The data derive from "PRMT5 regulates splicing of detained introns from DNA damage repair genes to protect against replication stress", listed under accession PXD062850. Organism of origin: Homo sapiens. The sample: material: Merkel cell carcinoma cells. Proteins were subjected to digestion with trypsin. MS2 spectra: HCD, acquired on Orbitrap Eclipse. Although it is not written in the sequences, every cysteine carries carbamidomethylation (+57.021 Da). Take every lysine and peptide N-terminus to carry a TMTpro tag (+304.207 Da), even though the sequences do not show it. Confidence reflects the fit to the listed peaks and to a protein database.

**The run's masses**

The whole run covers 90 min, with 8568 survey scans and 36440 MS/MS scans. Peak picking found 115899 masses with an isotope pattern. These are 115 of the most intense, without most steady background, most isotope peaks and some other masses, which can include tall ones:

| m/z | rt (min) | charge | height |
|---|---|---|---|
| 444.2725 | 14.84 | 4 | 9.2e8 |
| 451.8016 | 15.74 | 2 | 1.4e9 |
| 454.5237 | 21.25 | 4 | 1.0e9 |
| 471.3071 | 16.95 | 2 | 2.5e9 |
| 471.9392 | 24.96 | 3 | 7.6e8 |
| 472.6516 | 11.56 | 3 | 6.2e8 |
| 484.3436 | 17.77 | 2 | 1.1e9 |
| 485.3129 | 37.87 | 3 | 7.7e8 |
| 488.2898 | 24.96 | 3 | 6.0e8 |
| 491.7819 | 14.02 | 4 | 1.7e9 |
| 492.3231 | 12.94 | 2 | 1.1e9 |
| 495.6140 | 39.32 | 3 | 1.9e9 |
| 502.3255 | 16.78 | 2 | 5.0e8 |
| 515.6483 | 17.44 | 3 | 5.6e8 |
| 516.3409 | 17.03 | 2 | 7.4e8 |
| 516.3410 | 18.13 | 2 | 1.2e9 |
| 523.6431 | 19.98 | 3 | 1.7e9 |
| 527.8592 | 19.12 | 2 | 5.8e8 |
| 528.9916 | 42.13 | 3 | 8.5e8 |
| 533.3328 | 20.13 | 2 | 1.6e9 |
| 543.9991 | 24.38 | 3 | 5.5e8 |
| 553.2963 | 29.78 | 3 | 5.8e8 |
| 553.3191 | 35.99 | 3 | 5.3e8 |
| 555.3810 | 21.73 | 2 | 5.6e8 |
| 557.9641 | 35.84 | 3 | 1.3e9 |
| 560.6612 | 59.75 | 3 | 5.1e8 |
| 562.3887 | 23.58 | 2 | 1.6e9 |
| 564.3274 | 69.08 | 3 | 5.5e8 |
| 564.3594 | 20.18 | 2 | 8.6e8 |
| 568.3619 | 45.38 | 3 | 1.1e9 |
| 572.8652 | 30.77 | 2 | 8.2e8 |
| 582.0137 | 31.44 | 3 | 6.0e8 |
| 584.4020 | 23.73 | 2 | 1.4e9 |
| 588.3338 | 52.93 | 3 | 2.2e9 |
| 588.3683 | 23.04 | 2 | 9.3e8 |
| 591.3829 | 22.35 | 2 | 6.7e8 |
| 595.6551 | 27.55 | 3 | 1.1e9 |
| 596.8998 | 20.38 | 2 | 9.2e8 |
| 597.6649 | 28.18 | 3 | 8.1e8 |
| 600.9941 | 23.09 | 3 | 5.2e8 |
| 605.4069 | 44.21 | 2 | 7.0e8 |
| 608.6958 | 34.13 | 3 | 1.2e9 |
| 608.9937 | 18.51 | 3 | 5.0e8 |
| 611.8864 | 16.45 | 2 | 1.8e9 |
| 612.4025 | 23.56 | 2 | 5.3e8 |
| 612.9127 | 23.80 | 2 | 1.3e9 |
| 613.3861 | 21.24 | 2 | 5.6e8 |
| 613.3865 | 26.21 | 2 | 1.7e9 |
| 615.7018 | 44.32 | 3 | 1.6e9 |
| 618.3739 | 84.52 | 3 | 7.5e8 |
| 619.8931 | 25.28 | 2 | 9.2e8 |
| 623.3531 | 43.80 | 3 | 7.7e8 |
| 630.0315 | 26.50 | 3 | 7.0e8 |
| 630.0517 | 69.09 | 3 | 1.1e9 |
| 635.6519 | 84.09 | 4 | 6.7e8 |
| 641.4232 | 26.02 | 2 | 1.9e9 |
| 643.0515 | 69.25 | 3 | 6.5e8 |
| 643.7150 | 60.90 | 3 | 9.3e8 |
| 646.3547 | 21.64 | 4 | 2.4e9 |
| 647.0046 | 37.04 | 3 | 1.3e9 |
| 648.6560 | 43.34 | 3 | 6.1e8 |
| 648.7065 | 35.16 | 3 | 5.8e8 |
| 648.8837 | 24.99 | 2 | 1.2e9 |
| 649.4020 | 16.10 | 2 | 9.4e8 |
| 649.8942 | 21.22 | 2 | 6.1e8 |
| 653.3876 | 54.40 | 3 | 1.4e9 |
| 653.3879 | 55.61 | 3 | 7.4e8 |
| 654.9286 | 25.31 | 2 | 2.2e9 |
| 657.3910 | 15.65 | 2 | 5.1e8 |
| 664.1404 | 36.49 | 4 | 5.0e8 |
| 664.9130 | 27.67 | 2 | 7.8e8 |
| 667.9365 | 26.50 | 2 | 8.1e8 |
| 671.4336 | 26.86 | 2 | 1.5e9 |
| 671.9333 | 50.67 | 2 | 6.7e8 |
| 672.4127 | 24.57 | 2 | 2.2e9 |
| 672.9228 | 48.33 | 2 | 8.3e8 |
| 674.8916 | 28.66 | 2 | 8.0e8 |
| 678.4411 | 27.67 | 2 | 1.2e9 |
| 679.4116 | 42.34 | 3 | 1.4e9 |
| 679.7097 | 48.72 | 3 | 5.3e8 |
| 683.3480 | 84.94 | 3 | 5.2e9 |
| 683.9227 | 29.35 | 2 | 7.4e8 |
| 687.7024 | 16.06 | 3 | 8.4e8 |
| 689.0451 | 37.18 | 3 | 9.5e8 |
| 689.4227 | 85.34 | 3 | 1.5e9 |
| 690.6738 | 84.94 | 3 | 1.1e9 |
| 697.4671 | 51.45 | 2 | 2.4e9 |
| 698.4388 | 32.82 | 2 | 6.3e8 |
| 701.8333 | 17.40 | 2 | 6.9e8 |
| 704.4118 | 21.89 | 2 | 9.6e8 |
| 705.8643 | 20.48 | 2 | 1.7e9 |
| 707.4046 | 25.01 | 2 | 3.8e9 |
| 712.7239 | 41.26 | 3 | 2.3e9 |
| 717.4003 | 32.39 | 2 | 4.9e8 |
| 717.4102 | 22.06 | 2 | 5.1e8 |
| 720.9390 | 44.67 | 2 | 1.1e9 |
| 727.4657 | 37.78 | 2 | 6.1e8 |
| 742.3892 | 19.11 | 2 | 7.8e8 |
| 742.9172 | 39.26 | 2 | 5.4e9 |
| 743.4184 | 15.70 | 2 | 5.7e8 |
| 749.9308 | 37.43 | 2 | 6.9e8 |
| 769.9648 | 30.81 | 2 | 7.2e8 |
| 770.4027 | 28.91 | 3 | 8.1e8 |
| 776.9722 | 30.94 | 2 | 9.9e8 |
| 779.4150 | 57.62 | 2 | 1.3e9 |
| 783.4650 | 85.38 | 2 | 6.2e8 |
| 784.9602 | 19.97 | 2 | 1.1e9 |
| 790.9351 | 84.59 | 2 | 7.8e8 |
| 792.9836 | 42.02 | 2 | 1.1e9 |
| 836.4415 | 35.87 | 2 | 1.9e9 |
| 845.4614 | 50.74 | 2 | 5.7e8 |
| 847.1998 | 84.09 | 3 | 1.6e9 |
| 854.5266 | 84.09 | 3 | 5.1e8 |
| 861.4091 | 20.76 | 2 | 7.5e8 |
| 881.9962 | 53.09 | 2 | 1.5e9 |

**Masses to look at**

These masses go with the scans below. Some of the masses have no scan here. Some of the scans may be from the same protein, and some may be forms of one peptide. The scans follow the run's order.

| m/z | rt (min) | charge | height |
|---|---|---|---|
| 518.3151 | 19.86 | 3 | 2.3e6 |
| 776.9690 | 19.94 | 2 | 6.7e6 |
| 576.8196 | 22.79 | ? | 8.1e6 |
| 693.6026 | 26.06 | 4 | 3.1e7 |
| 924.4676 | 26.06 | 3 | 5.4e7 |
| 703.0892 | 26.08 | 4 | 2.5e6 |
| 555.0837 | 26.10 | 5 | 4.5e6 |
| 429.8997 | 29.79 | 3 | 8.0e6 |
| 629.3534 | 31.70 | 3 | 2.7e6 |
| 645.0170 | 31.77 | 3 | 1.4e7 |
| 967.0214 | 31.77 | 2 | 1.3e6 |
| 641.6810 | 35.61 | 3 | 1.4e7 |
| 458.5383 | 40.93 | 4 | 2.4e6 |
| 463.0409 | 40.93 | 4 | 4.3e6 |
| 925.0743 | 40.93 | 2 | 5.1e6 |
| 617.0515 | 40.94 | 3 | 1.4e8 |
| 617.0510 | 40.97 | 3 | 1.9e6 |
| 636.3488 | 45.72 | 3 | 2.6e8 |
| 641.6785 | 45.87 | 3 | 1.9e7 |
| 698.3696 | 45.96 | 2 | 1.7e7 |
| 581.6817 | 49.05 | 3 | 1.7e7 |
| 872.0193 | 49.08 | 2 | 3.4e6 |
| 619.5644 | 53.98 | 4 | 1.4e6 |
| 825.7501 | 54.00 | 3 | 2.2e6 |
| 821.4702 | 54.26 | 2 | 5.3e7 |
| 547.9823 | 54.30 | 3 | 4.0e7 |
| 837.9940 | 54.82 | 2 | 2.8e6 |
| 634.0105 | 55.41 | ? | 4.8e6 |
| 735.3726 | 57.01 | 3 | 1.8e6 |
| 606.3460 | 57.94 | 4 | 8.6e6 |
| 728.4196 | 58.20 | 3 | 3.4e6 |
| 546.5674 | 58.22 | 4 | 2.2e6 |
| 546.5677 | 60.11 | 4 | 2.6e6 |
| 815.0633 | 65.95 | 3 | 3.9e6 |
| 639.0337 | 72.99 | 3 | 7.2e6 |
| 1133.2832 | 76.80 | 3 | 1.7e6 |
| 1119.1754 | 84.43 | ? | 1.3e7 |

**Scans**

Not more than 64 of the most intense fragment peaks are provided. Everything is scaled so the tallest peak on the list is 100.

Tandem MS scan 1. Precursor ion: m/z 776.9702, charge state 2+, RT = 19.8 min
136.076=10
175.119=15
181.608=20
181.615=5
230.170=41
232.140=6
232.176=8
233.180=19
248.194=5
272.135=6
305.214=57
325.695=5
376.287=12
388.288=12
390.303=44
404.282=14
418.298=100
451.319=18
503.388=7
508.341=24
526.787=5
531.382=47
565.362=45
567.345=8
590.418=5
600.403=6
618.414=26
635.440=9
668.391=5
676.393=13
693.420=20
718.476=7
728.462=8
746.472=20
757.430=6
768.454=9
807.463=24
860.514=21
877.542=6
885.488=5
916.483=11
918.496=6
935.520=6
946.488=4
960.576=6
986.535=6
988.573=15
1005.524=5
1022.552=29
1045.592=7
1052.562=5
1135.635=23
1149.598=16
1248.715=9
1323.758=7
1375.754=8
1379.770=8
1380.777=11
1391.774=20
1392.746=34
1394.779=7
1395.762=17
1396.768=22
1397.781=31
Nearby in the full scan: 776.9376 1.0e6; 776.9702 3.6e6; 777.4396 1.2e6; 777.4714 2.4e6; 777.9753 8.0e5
Proposed peptide: LLSQNQGGK
Confidence: almost certain
Source protein: Glutathione S-transferase P (GSTP1, P09211)
Peak identities: {"y1": 451.32, "y2": 508.34, "y3": 565.36, "y4": 693.42, "y5": 807.46, "y6": 935.52, "y7": 1022.55, "y8": 1135.64, "b1": 418.30, "b2": 531.38, "b3": 618.41, "b4": 746.47, "b5": 860.51, "b6": 988.57, "b7": 1045.59, "y4-NH3": 676.39, "y6-NH3": 918.50, "y7-NH3": 1005.52, "b3-H2O": 600.40, "b4-H2O": 728.46, "a1": 390.30, "a2": 503.39, "a3": 590.42, "a4": 718.48, "a6": 960.58, "precursor-NH3++": 768.45, "cleaved tag": 305.21}

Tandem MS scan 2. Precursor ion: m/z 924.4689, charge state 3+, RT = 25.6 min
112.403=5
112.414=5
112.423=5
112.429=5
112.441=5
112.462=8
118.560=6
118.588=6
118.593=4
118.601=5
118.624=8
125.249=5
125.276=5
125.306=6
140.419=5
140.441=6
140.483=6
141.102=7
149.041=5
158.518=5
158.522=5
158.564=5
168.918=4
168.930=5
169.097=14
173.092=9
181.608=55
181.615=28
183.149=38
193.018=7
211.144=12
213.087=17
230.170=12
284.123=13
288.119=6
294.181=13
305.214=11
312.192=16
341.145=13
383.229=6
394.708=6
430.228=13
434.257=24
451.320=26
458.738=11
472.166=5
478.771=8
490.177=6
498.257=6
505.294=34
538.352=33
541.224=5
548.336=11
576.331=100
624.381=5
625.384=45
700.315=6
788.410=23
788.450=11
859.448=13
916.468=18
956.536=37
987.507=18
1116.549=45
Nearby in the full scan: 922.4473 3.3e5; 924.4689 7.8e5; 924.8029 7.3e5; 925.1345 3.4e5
Proposed peptide: EAAPDAGAEPITADSDPAYSSK
Confidence: almost certain
Source protein: Cell cycle and apoptosis regulator protein 2 (CCAR2, Q8N163)
Peak identities: {"y1": 451.32, "y2": 538.35, "y3": 625.38, "y4": 788.45, "y6": 956.54, "y6++": 478.77, "b1": 434.26, "b2": 505.29, "b3": 576.33, "b5": 788.41, "b6": 859.45, "b7": 916.47, "b8": 987.51, "b9": 1116.55, "a3": 548.34, "internal-AP-CO": 141.10, "internal-AP": 169.10, "internal-TA": 173.09, "internal-PI-CO": 183.15, "internal-PI": 211.14, "internal-PD": 213.09, "internal-APD": 284.12, "internal-TAD": 288.12, "internal-PIT-H2O": 294.18, "internal-PIT": 312.19, "internal-PDAG": 341.15, "internal-PITA": 383.23, "internal-PITAD": 498.26, "internal-PDAGAE": 541.22, "cleaved tag": 305.21}

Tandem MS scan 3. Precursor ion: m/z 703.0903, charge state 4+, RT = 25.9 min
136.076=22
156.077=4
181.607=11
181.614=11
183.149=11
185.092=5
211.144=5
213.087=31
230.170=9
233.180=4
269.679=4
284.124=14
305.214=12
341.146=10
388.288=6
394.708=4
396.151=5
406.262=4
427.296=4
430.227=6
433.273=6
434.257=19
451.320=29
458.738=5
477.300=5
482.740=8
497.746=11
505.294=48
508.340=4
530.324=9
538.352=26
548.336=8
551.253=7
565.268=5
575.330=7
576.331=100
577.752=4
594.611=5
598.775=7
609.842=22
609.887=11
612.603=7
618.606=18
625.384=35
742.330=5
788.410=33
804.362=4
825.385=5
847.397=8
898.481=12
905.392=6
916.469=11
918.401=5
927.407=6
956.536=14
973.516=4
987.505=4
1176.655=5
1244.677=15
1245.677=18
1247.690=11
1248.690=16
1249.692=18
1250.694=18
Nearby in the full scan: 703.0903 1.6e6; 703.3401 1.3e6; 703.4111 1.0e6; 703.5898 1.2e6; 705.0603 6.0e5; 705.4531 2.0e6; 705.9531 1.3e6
Against scan 2, the neutral mass is about 37.95 Da heavier. The peaks in common include that scan's b3, b5, b7, b8, y1, y2, y3 and y6.
Proposed peptide: EAAPDAGAEPITADSDPAYSSK with a calcium ion in place of two protons (+37.947 Da) (unlocalised)
Confidence: highly likely
Source protein: Cell cycle and apoptosis regulator protein 2 (CCAR2, Q8N163)
Peak identities: {"y1": 451.32, "y2": 538.35, "y2++": 269.68, "y3": 625.38, "y6": 956.54, "y8++": 598.78, "y11++": 742.33, "y13++": 847.40, "b1": 434.26, "b2": 505.29, "b3": 576.33, "b5": 788.41, "b7": 916.47, "b8": 987.51, "a1": 406.26, "a2": 477.30, "a3": 548.34, "internal-PI-CO": 183.15, "internal-PD-CO": 185.09, "internal-PI": 211.14, "internal-PD": 213.09, "internal-APD": 284.12, "internal-PDAG": 341.15, "immonium Y": 136.08, "cleaved tag": 305.21}

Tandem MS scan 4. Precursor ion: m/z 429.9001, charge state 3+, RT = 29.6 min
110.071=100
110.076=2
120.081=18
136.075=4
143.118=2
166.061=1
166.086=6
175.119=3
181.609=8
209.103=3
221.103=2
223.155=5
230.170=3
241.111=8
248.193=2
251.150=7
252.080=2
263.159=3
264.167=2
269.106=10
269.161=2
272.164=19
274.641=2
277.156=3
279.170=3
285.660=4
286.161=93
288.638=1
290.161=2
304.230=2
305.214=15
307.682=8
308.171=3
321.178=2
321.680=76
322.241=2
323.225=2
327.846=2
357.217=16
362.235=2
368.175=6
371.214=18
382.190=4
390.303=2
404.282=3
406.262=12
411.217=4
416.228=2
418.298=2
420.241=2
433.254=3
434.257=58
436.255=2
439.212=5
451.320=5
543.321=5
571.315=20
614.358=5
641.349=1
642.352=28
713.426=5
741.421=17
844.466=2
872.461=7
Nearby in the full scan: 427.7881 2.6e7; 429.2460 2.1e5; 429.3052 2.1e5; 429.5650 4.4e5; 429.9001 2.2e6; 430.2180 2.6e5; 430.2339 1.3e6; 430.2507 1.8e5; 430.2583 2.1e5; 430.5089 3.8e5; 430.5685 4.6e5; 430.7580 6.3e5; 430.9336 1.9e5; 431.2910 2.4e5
Proposed peptide: EHAVMHLF
Confidence: almost certain
Source protein: Leucine--tRNA ligase, mitochondrial (LARS2, Q15031)
Peak identities: {"y1": 166.09, "y2": 279.17, "y3": 416.23, "b1": 434.26, "b2": 571.32, "b2++": 286.16, "b3": 642.35, "b3++": 321.68, "b4": 741.42, "b4++": 371.21, "b5": 872.46, "b2-H2O++": 277.16, "a1": 406.26, "a2": 543.32, "a3": 614.36, "a4": 713.43, "a5": 844.47, "internal-HA": 209.10, "internal-HL-CO": 223.16, "internal-MH-CO": 241.11, "internal-HL": 251.15, "internal-MH": 269.11, "internal-HAV": 308.17, "internal-VMH": 368.18, "internal-MHL": 382.19, "internal-HAVM": 439.21, "immonium H": 110.07, "immonium F": 120.08, "cleaved tag": 305.21}

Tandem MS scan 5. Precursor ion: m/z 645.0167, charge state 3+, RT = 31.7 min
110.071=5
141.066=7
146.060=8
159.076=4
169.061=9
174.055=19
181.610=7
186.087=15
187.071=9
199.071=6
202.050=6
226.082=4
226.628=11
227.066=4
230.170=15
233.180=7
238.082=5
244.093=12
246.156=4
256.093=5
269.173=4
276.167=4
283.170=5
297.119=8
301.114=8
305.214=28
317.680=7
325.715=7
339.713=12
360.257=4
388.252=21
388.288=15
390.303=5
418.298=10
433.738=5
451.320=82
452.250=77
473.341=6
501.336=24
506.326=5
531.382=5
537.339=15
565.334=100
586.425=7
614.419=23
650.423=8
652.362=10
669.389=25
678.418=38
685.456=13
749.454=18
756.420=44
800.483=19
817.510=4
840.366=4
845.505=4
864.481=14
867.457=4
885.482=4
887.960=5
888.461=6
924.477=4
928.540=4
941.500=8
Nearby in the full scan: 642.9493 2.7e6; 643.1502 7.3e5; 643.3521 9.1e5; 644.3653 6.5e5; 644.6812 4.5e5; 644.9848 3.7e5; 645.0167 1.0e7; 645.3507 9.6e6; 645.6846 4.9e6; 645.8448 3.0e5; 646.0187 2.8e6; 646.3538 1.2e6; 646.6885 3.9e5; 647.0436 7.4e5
Proposed peptide: M(ox)LLADQGQSW(diox)K
Confidence: highly likely
Source protein: Glutathione S-transferase P (GSTP1, P09211)
Peak identities: {"y1": 451.32, "y2": 669.39, "y3": 756.42, "y5": 941.50, "b1": 452.25, "b2": 565.33, "b3": 678.42, "b4": 749.45, "b5": 864.48, "y2-NH3": 652.36, "y4-NH3": 867.46, "y4-H2O++": 433.74, "y5-NH3": 924.48, "b2-CH4SO": 501.34, "b3-CH4SO": 614.42, "b4-CH4SO": 685.46, "b5-CH4SO": 800.48, "b6-CH4SO": 928.54, "a2": 537.34, "a3": 650.42, "internal-AD-CO": 159.08, "internal-QG": 186.09, "internal-AD": 187.07, "internal-DQ": 244.09, "internal-DQG": 301.11, "cleaved tag": 305.21}

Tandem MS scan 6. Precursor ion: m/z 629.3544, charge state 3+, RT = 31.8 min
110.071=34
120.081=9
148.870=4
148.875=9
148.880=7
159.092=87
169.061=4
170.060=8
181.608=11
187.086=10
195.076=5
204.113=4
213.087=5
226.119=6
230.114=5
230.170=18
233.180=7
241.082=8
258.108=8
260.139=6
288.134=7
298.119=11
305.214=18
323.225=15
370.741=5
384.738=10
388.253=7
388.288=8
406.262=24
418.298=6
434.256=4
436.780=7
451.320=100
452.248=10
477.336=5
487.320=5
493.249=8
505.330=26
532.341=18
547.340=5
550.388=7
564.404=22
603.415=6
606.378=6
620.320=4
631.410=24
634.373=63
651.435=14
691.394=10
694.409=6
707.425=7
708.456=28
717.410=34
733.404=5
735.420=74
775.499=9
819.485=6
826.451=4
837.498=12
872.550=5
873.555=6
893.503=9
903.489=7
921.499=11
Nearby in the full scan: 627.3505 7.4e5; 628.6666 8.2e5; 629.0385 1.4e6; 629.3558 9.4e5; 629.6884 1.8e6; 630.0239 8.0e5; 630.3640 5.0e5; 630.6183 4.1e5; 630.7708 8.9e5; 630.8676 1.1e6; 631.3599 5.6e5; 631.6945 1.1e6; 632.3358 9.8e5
Proposed peptide: TVETWQEGSLK
Confidence: almost certain
Source protein: Glutathione S-transferase P (GSTP1, P09211)
Peak identities: {"y1": 451.32, "y2": 564.40, "y3": 651.44, "y4": 708.46, "y5": 837.50, "b1": 406.26, "b2": 505.33, "b3": 634.37, "b4": 735.42, "b5": 921.50, "y5-H2O": 819.49, "b2-H2O": 487.32, "b4-H2O": 717.41, "b5-H2O": 903.49, "a2": 477.34, "a3": 606.38, "a4": 707.43, "a5": 893.50, "internal-QE-CO": 230.11, "internal-QE": 258.11, "internal-TW-CO": 260.14, "internal-TW": 288.13, "immonium W": 159.09, "cleaved tag": 305.21}

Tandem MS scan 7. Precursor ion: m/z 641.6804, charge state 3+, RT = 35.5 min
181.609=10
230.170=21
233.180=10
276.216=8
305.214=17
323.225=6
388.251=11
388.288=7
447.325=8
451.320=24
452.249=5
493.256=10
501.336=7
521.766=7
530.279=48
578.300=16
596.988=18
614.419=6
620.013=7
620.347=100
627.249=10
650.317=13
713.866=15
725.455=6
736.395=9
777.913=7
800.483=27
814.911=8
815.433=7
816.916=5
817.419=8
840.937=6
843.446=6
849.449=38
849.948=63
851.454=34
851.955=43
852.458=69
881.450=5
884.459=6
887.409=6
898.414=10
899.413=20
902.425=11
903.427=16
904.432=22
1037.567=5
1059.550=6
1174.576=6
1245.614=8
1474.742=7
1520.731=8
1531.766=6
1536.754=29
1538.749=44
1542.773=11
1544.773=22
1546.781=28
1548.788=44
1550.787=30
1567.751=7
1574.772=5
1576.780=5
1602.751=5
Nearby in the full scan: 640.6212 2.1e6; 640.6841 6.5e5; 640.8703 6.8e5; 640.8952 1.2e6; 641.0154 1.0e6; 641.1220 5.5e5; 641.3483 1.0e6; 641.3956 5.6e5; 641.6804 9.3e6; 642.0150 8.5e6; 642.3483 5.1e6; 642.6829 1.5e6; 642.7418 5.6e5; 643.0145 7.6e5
Proposed peptide: M(ox)LLADQGQSWK plus a sodium ion in place of a proton (+21.982 Da), site not determined
Confidence: less likely
Source protein: Glutathione S-transferase P (GSTP1, P09211), if the peptide is right
Peak identities: {"y1": 451.32, "y6": 1037.57, "y7": 1174.58, "y8": 1245.61, "y10++": 736.40, "b1": 452.25, "b2-CH4SO": 501.34, "b3-CH4SO": 614.42, "precursor-CH4SO+++": 620.35, "cleaved tag": 305.21}

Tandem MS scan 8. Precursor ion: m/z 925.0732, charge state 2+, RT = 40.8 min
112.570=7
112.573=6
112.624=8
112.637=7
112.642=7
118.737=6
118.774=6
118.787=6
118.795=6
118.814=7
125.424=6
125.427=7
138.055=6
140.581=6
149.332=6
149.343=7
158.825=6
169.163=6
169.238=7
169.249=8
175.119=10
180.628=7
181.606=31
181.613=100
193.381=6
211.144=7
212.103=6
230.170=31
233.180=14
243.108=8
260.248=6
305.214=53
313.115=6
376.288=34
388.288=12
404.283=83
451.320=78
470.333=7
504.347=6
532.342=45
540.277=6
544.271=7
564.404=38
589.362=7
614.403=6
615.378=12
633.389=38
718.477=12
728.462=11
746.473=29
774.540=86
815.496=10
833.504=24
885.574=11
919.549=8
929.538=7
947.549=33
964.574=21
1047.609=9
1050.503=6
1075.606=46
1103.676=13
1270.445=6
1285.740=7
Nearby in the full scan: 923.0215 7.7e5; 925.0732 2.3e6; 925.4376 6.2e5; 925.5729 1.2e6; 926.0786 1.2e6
Proposed peptide: VQTLSNQPLLK
Confidence: almost certain
Source protein: Cell cycle and apoptosis regulator protein 2 (CCAR2, Q8N163)
Peak identities: {"y1": 451.32, "y2": 564.40, "y4": 774.54, "y7": 1103.68, "b1": 404.28, "b2": 532.34, "b3": 633.39, "b4": 746.47, "b5": 833.50, "b6": 947.55, "b7": 1075.61, "b9": 1285.74, "y5-NH3": 885.57, "b3-H2O": 615.38, "b4-H2O": 728.46, "b5-H2O": 815.50, "b6-H2O": 929.54, "a1": 376.29, "a2": 504.35, "a4": 718.48, "a6": 919.55, "a7": 1047.61, "internal-PL": 211.14, "internal-NQ": 243.11, "cleaved tag": 305.21}

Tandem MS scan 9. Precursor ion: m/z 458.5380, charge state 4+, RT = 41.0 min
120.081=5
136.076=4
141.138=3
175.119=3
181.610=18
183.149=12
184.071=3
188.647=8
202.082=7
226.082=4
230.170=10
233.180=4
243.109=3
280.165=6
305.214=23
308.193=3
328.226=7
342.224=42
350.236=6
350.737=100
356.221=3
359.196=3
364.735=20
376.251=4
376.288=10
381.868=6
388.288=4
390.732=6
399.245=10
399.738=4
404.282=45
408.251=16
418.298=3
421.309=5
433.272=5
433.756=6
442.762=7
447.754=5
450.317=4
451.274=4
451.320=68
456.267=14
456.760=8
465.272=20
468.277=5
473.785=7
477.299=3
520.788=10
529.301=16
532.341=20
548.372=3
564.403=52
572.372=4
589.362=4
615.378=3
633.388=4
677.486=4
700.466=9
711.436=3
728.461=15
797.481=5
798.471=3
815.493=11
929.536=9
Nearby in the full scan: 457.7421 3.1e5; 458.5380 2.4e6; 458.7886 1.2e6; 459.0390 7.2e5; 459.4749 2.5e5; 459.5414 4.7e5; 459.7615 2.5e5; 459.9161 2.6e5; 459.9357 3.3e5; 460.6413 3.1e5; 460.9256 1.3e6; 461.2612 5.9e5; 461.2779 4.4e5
Relative to scan 8, the neutral mass is about 18.01 Da lighter. Recurring here: scan 8's b1, b2, y1 and y2. Moved by the same mass: scan 8's b3 to 615.38, b4 to 728.46, b5 to 815.49, b6 to 929.54.
Proposed peptide: VQT(-h2o)LSNQPLLK
Confidence: more likely than not
Source protein: Cell cycle and apoptosis regulator protein 2 (CCAR2, Q8N163), if the peptide is right
Peak identities: {"y1": 451.32, "y2": 564.40, "y3": 677.49, "b1": 404.28, "b2": 532.34, "b3": 615.38, "b4": 728.46, "b5": 815.49, "b6": 929.54, "b4-NH3": 711.44, "b5-H2O": 797.48, "b5-NH3": 798.47, "a1": 376.29, "a4": 700.47, "cleaved tag": 305.21}

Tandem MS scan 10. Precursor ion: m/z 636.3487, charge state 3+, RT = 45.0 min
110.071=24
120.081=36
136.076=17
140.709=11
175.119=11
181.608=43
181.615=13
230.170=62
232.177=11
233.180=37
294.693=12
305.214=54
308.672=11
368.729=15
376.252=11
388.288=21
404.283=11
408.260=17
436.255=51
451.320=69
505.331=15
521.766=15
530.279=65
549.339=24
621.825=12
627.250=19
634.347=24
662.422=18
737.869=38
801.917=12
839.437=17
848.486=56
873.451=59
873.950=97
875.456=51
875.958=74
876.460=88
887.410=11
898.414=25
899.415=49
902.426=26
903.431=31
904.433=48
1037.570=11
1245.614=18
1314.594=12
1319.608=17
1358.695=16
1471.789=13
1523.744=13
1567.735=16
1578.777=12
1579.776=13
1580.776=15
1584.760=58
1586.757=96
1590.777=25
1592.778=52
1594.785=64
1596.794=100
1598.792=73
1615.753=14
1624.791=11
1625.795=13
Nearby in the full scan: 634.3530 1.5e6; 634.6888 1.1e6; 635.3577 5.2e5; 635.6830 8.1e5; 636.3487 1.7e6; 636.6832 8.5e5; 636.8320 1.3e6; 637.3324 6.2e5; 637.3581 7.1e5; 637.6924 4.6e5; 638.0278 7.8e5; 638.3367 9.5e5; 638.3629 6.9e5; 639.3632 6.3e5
Proposed peptide: MLLADQGQSWK with a sodium ion in place of a proton (+21.982 Da); the site is not settled
Confidence: about even
Source protein: Glutathione S-transferase P (GSTP1, P09211), if the peptide is right
Peak identities: {"y1": 451.32, "y6": 1037.57, "y8": 1245.61, "y9": 1358.70, "y10": 1471.79, "b1": 436.26, "b2": 549.34, "b3": 662.42, "a1": 408.26, "cleaved tag": 305.21}

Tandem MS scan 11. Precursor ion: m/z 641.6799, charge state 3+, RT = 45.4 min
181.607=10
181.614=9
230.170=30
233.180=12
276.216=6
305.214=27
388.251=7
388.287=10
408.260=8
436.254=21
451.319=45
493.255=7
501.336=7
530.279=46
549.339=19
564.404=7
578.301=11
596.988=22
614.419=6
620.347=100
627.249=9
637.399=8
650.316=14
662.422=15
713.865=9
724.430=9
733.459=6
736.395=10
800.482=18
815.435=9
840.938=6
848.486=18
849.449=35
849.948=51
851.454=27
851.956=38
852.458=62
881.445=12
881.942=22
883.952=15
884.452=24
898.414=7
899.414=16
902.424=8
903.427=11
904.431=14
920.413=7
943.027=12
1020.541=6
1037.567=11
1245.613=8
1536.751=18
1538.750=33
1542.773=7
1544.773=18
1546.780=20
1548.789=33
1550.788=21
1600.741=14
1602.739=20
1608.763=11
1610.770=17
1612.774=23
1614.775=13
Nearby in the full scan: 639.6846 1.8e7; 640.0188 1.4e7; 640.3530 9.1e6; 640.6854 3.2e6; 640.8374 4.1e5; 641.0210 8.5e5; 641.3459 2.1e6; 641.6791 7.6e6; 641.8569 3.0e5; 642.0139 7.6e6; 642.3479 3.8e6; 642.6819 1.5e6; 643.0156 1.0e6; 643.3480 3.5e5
Proposed peptide: MLLADQGQSW(ox)K plus a sodium ion in place of a proton (+21.982 Da), site not determined
Confidence: less likely
Other contenders: M(ox)LLADQGQSWK + a sodium ion in place of a proton (+21.982 Da) (site open) (less likely)
The doubt is over which residue is modified.
Source protein: Glutathione S-transferase P (GSTP1, P09211), if the peptide is right
Peak identities, assuming the first: {"y1": 451.32, "b1": 436.25, "b2": 549.34, "b3": 662.42, "b4": 733.46, "y4-NH3": 851.45, "b5-H2O": 852.46, "a1": 408.26, "cleaved tag": 305.21}

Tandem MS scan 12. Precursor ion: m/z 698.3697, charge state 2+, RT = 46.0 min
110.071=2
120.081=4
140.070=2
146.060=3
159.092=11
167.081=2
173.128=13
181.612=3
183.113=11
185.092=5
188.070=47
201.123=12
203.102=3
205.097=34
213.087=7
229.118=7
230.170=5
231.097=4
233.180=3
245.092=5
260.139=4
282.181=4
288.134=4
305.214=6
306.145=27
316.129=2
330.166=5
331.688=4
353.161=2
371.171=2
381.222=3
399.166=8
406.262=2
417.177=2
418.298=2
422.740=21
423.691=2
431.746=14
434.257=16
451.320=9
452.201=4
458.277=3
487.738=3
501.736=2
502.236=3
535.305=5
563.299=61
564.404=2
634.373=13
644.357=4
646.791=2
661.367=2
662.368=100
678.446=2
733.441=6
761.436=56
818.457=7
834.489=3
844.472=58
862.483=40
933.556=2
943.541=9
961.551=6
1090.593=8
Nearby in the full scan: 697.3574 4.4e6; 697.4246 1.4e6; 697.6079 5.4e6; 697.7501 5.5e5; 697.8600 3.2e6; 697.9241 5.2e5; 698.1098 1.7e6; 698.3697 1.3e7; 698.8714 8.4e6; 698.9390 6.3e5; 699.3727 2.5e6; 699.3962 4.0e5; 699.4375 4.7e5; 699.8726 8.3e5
Proposed peptide: EEVVTVETW
Confidence: almost certain
Source protein: Glutathione S-transferase P (GSTP1, P09211)
Peak identities: {"y1": 205.10, "y2": 306.15, "b1": 434.26, "b2": 563.30, "b3": 662.37, "b4": 761.44, "b5": 862.48, "b6": 961.55, "b7": 1090.59, "y2-H2O": 288.13, "y3-H2O": 417.18, "b3-H2O": 644.36, "b5-H2O": 844.47, "b6-H2O": 943.54, "a1": 406.26, "a2": 535.31, "a3": 634.37, "a4": 733.44, "a5": 834.49, "a6": 933.56, "internal-VT-CO": 173.13, "internal-VT-H2O": 183.11, "internal-VT": 201.12, "internal-ET-CO": 203.10, "internal-ET-H2O": 213.09, "internal-EV": 229.12, "internal-ET": 231.10, "internal-TVE": 330.17, "immonium W": 159.09, "cleaved tag": 305.21}

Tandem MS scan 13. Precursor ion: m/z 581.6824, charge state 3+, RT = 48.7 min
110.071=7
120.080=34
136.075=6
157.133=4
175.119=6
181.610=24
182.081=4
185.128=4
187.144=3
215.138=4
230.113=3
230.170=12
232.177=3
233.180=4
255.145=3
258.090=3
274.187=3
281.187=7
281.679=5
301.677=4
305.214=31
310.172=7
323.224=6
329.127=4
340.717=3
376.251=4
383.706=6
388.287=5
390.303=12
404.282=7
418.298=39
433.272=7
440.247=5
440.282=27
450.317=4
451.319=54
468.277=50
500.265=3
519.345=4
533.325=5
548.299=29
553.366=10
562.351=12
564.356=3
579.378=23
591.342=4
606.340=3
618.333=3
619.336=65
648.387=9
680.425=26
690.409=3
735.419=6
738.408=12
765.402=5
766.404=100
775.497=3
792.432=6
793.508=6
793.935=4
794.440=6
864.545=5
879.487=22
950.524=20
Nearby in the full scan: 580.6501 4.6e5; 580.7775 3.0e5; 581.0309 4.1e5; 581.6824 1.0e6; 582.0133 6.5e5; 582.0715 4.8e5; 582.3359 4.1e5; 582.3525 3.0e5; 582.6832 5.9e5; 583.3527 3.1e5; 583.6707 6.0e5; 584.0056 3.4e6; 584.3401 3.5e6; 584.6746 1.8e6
Proposed peptide: QDAFLALTQK
Confidence: almost certain
Source protein: Leucine--tRNA ligase, mitochondrial (LARS2, Q15031)
Peak identities: {"y1": 451.32, "y2": 579.38, "y3": 680.43, "y3++": 340.72, "y4": 793.51, "y5": 864.55, "b1": 433.27, "b2": 548.30, "b3": 619.34, "b4": 766.40, "b5": 879.49, "b6": 950.52, "y2-NH3": 562.35, "y2-NH3++": 281.68, "y4-H2O": 775.50, "a3": 591.34, "a4": 738.41, "internal-LA-CO": 157.13, "internal-LA": 185.13, "internal-LT-CO": 187.14, "internal-LT": 215.14, "internal-TQ": 230.11, "immonium F": 120.08, "cleaved tag": 305.21}

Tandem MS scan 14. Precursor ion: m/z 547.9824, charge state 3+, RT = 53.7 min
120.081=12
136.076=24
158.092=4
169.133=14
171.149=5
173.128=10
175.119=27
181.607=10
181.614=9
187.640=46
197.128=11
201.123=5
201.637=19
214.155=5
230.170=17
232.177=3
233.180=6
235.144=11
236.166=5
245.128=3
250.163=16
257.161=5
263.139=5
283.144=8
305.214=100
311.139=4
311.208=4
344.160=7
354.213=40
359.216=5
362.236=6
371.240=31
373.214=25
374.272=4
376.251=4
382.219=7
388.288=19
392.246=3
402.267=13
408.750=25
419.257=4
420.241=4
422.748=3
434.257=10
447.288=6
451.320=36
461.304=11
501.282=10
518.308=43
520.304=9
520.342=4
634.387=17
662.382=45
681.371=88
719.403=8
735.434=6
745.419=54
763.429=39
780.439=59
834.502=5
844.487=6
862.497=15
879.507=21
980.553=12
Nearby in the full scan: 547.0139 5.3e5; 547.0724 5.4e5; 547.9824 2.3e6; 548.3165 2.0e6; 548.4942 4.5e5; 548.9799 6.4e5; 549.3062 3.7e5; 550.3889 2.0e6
Proposed peptide: PPYTVVYFPVR
Confidence: almost certain
Source protein: Glutathione S-transferase P (GSTP1, P09211)
Peak identities: {"y1": 175.12, "y3": 371.24, "y4": 518.31, "y5": 681.37, "y6": 780.44, "y7": 879.51, "y8": 980.55, "b1": 402.27, "b3": 662.38, "b4": 763.43, "b5": 862.50, "y1-NH3": 158.09, "y2-NH3": 257.16, "y3-NH3": 354.21, "y4-NH3": 501.28, "b4-H2O": 745.42, "b5-H2O": 844.49, "a1": 374.27, "a3": 634.39, "a4": 735.43, "a5": 834.50, "internal-PV-CO": 169.13, "internal-TV-CO": 173.13, "internal-PV": 197.13, "internal-TV": 201.12, "internal-VY-CO": 235.14, "internal-FP": 245.13, "internal-VY": 263.14, "internal-YF-CO": 283.14, "internal-YF": 311.14, "immonium F": 120.08, "immonium Y": 136.08, "cleaved tag": 305.21}

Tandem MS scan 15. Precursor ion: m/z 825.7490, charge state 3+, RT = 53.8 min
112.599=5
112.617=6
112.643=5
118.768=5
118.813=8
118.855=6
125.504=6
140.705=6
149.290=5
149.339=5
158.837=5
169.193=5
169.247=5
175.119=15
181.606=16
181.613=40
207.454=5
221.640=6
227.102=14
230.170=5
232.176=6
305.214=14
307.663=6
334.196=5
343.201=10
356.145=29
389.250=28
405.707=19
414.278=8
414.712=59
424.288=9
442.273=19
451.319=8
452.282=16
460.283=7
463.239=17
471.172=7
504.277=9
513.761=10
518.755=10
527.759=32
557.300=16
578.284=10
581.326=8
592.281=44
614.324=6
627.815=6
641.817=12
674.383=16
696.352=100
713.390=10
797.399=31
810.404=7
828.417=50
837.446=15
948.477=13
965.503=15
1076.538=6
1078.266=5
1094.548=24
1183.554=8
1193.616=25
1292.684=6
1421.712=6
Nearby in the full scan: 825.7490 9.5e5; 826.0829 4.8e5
Proposed peptide: HN(deam)GVDPEEVVEQYGIDTIR
Confidence: almost certain
Source protein: Leucine--tRNA ligase, mitochondrial (LARS2, Q15031)
Peak identities: {"y1": 175.12, "y3": 389.25, "y4": 504.28, "y6": 674.38, "y7": 837.45, "y8": 965.50, "y9": 1094.55, "y10": 1193.62, "y11": 1292.68, "b1": 442.27, "b1++": 221.64, "b2": 557.30, "b3": 614.32, "b3++": 307.66, "b4": 713.39, "b5": 828.42, "b5++": 414.71, "b6++": 463.24, "b7++": 527.76, "b8": 1183.55, "b8++": 592.28, "b9++": 641.82, "y8-NH3": 948.48, "y9-H2O": 1076.54, "b5-H2O": 810.40, "b5-H2O++": 405.71, "b7-H2O++": 518.76, "a1": 414.28, "internal-PE": 227.10, "internal-PEE": 356.15, "internal-DPEE": 471.17, "cleaved tag": 305.21}

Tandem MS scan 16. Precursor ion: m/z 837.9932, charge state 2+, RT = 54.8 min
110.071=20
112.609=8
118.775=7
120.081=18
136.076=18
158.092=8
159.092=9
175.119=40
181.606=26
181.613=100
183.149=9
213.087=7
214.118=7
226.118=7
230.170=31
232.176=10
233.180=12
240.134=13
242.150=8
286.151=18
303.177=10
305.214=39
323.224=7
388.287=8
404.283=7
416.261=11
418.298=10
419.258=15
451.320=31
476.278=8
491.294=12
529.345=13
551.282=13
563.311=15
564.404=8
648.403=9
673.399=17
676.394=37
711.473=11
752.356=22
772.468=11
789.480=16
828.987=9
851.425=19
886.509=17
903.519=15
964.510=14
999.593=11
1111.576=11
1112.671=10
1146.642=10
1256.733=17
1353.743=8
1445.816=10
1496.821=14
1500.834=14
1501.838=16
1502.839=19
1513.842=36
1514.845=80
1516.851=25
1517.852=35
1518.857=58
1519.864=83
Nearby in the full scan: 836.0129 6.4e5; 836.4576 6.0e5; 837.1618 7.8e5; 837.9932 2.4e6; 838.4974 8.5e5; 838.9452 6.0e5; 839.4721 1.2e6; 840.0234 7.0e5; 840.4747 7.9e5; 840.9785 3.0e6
Proposed peptide: NGSLINVGSLLQR
Confidence: almost certain
Source protein: Cell cycle and apoptosis regulator protein 2 (CCAR2, Q8N163)
Peak identities: {"y1": 175.12, "y2": 303.18, "y3": 416.26, "y4": 529.35, "y6": 673.40, "y7": 772.47, "y8": 886.51, "y9": 999.59, "y10": 1112.67, "y12": 1256.73, "b1": 419.26, "b2": 476.28, "b3": 563.31, "b4": 676.39, "b5": 789.48, "b6": 903.52, "b9": 1146.64, "y1-NH3": 158.09, "y2-NH3": 286.15, "y9-H2O++": 491.29, "a4": 648.40, "precursor-H2O++": 828.99, "cleaved tag": 305.21}

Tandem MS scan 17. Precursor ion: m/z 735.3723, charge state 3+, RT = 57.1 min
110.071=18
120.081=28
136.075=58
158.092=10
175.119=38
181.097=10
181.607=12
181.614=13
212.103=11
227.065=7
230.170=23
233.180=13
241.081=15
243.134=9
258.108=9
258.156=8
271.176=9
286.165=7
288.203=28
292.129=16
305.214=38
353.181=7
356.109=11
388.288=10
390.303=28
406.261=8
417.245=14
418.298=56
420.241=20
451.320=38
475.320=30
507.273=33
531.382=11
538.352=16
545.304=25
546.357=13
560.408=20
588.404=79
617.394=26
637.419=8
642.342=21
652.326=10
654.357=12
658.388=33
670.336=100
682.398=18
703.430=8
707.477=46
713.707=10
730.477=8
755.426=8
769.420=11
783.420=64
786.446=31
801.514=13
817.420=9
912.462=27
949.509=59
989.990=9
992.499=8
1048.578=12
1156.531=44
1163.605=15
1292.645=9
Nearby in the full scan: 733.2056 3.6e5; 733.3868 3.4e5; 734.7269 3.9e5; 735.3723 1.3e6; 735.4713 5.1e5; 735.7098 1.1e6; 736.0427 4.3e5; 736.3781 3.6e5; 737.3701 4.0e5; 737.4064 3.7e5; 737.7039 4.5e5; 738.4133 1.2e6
Proposed peptide: DSYLEEDVYQLQELR
Confidence: almost certain
Source protein: Microtubule cross-linking factor 1 (MTCL1, Q9Y4B5)
Peak identities: {"y1": 175.12, "y2": 288.20, "y3": 417.25, "y4": 545.30, "y5": 658.39, "y6": 786.45, "y7": 949.51, "y8": 1048.58, "y9": 1163.61, "y10": 1292.65, "b1": 420.24, "b2": 507.27, "b3": 670.34, "b4": 783.42, "b5": 912.46, "b7": 1156.53, "y1-NH3": 158.09, "y2-NH3": 271.18, "y6-NH3": 769.42, "b3-H2O": 652.33, "a3": 642.34, "a4": 755.43, "internal-LE": 243.13, "internal-QE": 258.11, "internal-YQ": 292.13, "immonium Y": 136.08, "cleaved tag": 305.21}

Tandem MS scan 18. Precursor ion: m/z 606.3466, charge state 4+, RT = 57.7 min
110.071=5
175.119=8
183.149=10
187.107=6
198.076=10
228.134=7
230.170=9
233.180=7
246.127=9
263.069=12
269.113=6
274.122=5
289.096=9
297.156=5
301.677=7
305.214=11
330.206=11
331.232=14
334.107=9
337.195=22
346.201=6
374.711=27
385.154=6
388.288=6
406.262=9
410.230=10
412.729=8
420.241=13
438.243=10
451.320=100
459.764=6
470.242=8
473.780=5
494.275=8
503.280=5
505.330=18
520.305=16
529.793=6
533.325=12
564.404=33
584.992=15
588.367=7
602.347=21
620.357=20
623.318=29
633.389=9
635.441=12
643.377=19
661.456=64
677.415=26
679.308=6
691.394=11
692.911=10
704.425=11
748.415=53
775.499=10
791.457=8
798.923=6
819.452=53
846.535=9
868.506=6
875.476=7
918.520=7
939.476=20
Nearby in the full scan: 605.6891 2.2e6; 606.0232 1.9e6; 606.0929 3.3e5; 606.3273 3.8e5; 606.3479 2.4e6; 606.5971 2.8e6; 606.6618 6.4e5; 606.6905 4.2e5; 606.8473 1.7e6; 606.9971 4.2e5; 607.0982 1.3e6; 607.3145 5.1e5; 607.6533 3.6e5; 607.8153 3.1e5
Proposed peptide: DLSAGAVSAVQCIANPIK
Confidence: almost certain
Source protein: Isoaspartyl peptidase/L-asparaginase (ASRGL1, Q7L266)
Peak identities: {"y1": 451.32, "y2": 564.40, "y3": 661.46, "y3++": 331.23, "y4": 775.50, "y5": 846.54, "b1": 420.24, "b2": 533.33, "b3": 620.36, "b4": 691.39, "b5": 748.42, "b6": 819.45, "b7": 918.52, "b3-H2O": 602.35, "a2": 505.33, "a6": 791.46, "internal-VS": 187.11, "internal-VQ": 228.13, "internal-CI-CO": 246.13, "internal-CI": 274.12, "internal-QC": 289.10, "cleaved tag": 305.21}

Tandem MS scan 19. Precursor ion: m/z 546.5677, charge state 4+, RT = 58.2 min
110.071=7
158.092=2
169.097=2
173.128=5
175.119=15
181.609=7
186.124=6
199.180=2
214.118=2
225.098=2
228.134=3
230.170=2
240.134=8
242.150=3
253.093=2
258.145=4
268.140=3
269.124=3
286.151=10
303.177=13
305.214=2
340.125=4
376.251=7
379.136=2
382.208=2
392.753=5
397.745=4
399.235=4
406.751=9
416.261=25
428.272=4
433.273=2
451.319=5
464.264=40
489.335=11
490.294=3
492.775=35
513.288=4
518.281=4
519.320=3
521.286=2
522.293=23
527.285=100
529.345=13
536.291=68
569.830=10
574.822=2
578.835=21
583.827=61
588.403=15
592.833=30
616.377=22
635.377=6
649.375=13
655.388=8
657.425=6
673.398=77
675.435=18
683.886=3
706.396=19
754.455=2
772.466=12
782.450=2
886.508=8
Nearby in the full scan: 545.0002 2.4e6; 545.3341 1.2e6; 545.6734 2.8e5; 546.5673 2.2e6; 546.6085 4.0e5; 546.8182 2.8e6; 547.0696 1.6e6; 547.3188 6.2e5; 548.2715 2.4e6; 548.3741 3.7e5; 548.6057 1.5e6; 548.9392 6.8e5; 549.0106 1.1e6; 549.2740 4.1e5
Against scan 16, the neutral mass is about 508.27 Da heavier. The peaks in common include that scan's y1, y2, y3, y4, y6, y7 and y8.
Proposed peptide: ALVSHN(deam)GSLINVGSLLQR
Confidence: almost certain
Source protein: Cell cycle and apoptosis regulator protein 2 (CCAR2, Q8N163)
Peak identities: {"y1": 175.12, "y2": 303.18, "y3": 416.26, "y4": 529.35, "y5": 616.38, "y6": 673.40, "y7": 772.47, "y8": 886.51, "b1": 376.25, "b2": 489.34, "b3": 588.40, "b4": 675.44, "b5++": 406.75, "b6++": 464.26, "b7++": 492.78, "b8++": 536.29, "b9++": 592.83, "b10++": 649.38, "b11++": 706.40, "y1-NH3": 158.09, "y2-NH3": 286.15, "y3-NH3": 399.24, "y6-H2O": 655.39, "y7-H2O": 754.46, "b4-H2O": 657.43, "b5-H2O++": 397.75, "b8-H2O++": 527.29, "b9-H2O++": 583.83, "internal-NV-CO": 186.12, "internal-NV": 214.12, "internal-SH": 225.10, "internal-IN": 228.13, "internal-GSL-H2O": 240.13, "internal-LQ": 242.15, "internal-HN(deam)": 253.09, "internal-GSL": 258.15, "internal-SHN(deam)": 340.13, "immonium H": 110.07, "cleaved tag": 305.21}

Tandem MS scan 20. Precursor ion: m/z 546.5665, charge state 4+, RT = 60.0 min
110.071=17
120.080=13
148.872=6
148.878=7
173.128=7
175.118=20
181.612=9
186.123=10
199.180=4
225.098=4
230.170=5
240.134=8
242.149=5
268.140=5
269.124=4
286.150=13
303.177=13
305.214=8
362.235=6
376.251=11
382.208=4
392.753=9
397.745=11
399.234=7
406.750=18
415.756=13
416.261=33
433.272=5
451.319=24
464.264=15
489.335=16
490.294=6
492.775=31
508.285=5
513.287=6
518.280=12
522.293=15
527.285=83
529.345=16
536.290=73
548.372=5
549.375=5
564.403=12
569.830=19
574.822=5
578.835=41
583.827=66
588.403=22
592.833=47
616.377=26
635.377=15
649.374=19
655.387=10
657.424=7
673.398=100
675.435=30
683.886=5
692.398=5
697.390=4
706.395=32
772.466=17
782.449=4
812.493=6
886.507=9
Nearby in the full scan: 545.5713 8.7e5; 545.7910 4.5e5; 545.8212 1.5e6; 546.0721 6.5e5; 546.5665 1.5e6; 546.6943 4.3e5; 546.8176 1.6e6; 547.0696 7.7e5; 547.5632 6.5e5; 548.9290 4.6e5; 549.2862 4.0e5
The same precursor as scan 19, but 2 min later. Shared peaks include scan 19's y1, y2, y3, y4, y5, y6, y7 and y8.
Proposed peptide: ALVSHN(deam)GSLINVGSLLQR
Confidence: almost certain
Source protein: Cell cycle and apoptosis regulator protein 2 (CCAR2, Q8N163)
Peak identities: {"y1": 175.12, "y2": 303.18, "y3": 416.26, "y4": 529.35, "y5": 616.38, "y6": 673.40, "y7": 772.47, "y8": 886.51, "b1": 376.25, "b2": 489.34, "b3": 588.40, "b4": 675.44, "b5": 812.49, "b5++": 406.75, "b6++": 464.26, "b7++": 492.78, "b8++": 536.29, "b9++": 592.83, "b10++": 649.37, "b11++": 706.40, "y2-NH3": 286.15, "y3-NH3": 399.23, "y6-H2O": 655.39, "b4-H2O": 657.42, "b5-H2O++": 397.75, "b8-H2O++": 527.29, "b9-H2O++": 583.83, "b11-H2O++": 697.39, "internal-SH": 225.10, "internal-LQ": 242.15, "immonium H": 110.07, "cleaved tag": 305.21}

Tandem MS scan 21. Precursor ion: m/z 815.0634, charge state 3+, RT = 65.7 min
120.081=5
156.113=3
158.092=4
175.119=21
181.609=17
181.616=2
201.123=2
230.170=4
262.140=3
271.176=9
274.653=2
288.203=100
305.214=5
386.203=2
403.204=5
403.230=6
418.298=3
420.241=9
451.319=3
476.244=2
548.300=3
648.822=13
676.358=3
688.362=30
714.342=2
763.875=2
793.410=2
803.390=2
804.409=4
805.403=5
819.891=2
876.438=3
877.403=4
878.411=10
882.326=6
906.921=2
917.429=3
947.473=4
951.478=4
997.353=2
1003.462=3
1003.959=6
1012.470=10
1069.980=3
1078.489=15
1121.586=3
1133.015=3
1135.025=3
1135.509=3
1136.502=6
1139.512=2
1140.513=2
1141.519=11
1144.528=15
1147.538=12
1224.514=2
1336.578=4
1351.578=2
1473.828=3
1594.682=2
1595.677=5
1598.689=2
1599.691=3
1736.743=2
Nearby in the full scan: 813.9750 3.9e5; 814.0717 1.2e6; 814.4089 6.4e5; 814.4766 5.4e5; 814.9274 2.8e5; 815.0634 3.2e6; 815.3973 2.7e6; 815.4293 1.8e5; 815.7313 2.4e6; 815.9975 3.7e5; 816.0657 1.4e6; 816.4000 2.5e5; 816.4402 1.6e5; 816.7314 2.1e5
Proposed peptide: DQQEAALVDMVNDGVEDLR plus a sodium ion in place of a proton (+21.982 Da), site not determined
Confidence: highly likely
Source protein: Glutathione S-transferase P (GSTP1, P09211)
Peak identities: {"y1": 175.12, "y2": 288.20, "y3": 403.23, "y6": 688.36, "y7": 803.39, "y8": 917.43, "y10": 1147.54, "y15++": 819.89, "y18++": 1012.47, "b1": 420.24, "b2": 548.30, "b3": 676.36, "b4": 805.40, "b5": 876.44, "b6": 947.47, "y1-NH3": 158.09, "y2-NH3": 271.18, "y3-NH3": 386.20, "y18-H2O++": 1003.46, "y18-NH3++": 1003.96, "cleaved tag": 305.21}

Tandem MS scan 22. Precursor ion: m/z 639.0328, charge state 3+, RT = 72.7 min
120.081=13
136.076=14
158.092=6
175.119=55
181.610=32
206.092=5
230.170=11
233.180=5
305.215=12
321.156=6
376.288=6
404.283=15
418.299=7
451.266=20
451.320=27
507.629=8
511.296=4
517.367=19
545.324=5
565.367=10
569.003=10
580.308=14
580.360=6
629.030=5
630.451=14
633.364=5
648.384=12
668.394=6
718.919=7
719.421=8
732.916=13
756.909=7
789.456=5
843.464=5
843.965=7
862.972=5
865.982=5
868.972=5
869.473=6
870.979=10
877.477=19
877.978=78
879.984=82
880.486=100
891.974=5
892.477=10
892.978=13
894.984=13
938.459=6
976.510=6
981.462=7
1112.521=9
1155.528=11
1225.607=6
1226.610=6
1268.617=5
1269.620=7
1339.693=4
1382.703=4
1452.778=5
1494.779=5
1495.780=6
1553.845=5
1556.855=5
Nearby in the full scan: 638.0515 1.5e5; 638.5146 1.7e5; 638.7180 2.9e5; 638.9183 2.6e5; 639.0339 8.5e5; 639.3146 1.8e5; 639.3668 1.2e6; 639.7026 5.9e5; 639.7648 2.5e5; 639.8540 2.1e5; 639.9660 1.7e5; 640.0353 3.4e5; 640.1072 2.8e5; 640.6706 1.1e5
Proposed peptide: VLLLSSPGLEELYR with a sodium ion in place of a proton (+21.982 Da); the site is not settled
Confidence: about even
Source protein: Cell cycle and apoptosis regulator protein 2 (CCAR2, Q8N163), if the peptide is right
Peak identities: {"y1": 175.12, "y3": 451.27, "y4": 580.31, "b1": 404.28, "b2": 517.37, "b3": 630.45, "y1-NH3": 158.09, "y2-NH3": 321.16, "y8-NH3": 981.46, "y10-NH3": 1155.53, "y11-NH3": 1268.62, "y13-NH3": 1494.78, "a1": 376.29, "precursor-NH3+++": 633.36, "immonium Y": 136.08, "cleaved tag": 305.22, "y11-NH3 iso1": 1269.62, "y13-NH3 iso1": 1495.78}

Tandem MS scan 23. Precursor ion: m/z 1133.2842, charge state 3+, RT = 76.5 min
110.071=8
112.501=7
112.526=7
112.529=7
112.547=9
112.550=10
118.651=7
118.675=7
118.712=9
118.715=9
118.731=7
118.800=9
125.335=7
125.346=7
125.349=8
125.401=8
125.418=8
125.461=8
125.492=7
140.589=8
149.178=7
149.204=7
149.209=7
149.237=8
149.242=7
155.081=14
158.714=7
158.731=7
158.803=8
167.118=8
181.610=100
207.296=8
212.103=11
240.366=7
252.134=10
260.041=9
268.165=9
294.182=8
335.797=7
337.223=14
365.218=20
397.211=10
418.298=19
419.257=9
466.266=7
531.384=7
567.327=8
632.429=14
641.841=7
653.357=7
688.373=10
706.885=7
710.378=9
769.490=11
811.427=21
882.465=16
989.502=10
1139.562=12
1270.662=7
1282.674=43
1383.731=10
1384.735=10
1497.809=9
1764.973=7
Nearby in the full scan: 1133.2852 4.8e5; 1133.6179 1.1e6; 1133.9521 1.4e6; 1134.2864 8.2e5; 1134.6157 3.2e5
Proposed peptide: NFSGTASTSLLGPPPGLLTPPVATELSQNAR
Confidence: highly likely
Source protein: Cell cycle and apoptosis regulator protein 2 (CCAR2, Q8N163)
Peak identities: {"y6": 688.37, "y9": 989.50, "y12": 1282.67, "y12++": 641.84, "b1": 419.26, "b3": 653.36, "b4": 710.38, "b5": 811.43, "b6": 882.47, "b10": 1270.66, "b11": 1383.73, "b9-H2O": 1139.56, "internal-GPP": 252.13, "internal-LGP": 268.17, "internal-PPV": 294.18, "internal-LGPP": 365.22, "internal-PPVAT": 466.27, "b11 iso1": 1384.74}

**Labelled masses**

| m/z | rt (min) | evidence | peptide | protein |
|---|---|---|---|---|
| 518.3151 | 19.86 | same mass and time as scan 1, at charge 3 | LLSQNQGGK | GSTP1 |
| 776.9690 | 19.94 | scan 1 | LLSQNQGGK | GSTP1 |
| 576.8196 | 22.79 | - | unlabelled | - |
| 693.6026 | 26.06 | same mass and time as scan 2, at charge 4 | EAAPDAGAEPITADSDPAYSSK | CCAR2 |
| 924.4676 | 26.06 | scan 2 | EAAPDAGAEPITADSDPAYSSK | CCAR2 |
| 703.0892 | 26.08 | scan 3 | EAAPDAGAEPITADSDPAYSSK and a calcium ion in place of two protons (+37.947 Da), position not fixed by the fragments | CCAR2 |
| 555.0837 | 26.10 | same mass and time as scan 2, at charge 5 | EAAPDAGAEPITADSDPAYSSK | CCAR2 |
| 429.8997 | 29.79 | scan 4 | EHAVMHLF | LARS2 |
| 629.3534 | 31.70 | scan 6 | TVETWQEGSLK | GSTP1 |
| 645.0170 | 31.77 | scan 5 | M(ox)LLADQGQSW(diox)K | GSTP1 |
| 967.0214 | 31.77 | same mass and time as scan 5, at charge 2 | M(ox)LLADQGQSW(diox)K | GSTP1 |
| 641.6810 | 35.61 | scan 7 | M(ox)LLADQGQSWK plus a sodium ion in place of a proton (+21.982 Da), site not determined (only a guess) | GSTP1, if the peptide is right |
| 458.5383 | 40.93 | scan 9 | VQT(-h2o)LSNQPLLK (uncertain) | CCAR2, if the peptide is right |
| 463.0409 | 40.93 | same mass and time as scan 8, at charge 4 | VQTLSNQPLLK | CCAR2 |
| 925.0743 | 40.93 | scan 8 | VQTLSNQPLLK | CCAR2 |
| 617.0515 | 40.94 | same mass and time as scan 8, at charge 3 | VQTLSNQPLLK | CCAR2 |
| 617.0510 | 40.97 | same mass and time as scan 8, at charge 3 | VQTLSNQPLLK | CCAR2 |
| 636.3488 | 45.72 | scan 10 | MLLADQGQSWK + a sodium ion in place of a proton (+21.982 Da) (site open) (only a guess) | GSTP1, if the peptide is right |
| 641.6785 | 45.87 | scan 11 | MLLADQGQSW(ox)K + a sodium ion in place of a proton (+21.982 Da) (site open) (only a guess) | GSTP1, if the peptide is right |
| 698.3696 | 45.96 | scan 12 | EEVVTVETW | GSTP1 |
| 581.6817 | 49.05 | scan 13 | QDAFLALTQK | LARS2 |
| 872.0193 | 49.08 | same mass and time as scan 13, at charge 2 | QDAFLALTQK | LARS2 |
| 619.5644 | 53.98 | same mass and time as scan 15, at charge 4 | HN(deam)GVDPEEVVEQYGIDTIR | LARS2 |
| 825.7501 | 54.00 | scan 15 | HN(deam)GVDPEEVVEQYGIDTIR | LARS2 |
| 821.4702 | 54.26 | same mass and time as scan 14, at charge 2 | PPYTVVYFPVR | GSTP1 |
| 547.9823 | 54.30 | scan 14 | PPYTVVYFPVR | GSTP1 |
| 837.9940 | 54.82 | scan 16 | NGSLINVGSLLQR | CCAR2 |
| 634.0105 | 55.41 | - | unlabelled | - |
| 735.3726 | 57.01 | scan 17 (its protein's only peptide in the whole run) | DSYLEEDVYQLQELR | MTCL1 (rests on one peptide) |
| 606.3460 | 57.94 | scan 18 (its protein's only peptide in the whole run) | DLSAGAVSAVQCIANPIK | ASRGL1 (rests on one peptide) |
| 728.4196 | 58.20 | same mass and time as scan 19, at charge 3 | ALVSHN(deam)GSLINVGSLLQR | CCAR2 |
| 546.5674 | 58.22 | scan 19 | ALVSHN(deam)GSLINVGSLLQR | CCAR2 |
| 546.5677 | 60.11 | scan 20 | ALVSHN(deam)GSLINVGSLLQR | CCAR2 |
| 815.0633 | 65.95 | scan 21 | DQQEAALVDMVNDGVEDLR and a sodium ion in place of a proton (+21.982 Da), position not fixed by the fragments | GSTP1 |
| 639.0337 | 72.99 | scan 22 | VLLLSSPGLEELYR with a sodium ion in place of a proton (+21.982 Da) (unlocalised) (only a guess) | CCAR2, if the peptide is right |
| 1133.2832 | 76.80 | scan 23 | NFSGTASTSLLGPPPGLLTPPVATELSQNAR | CCAR2 |
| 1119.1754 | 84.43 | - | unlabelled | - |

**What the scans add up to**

- Scans 1, 5, 6, 12, 14 and 21: 6 peptides of Glutathione S-transferase P (GSTP1, P09211). These scans cover residues 2-12, 20-45, 83-101 and 133-141 of its 210 residues. Scans 7, 10 and 11 may belong here too.
- Scans 2, 3, 8, 16, 19, 20 and 23: 5 peptides of Cell cycle and apoptosis regulator protein 2 (CCAR2, Q8N163). These scans cover residues 17-47, 113-123, 288-309 and 801-818 of its 923 residues. Scans 9 and 22 may belong here too.
- Scans 4, 13 and 15: 3 peptides of Leucine--tRNA ligase, mitochondrial (LARS2, Q15031). These scans cover residues 420-429, 562-569 and 645-663 of its 903 residues.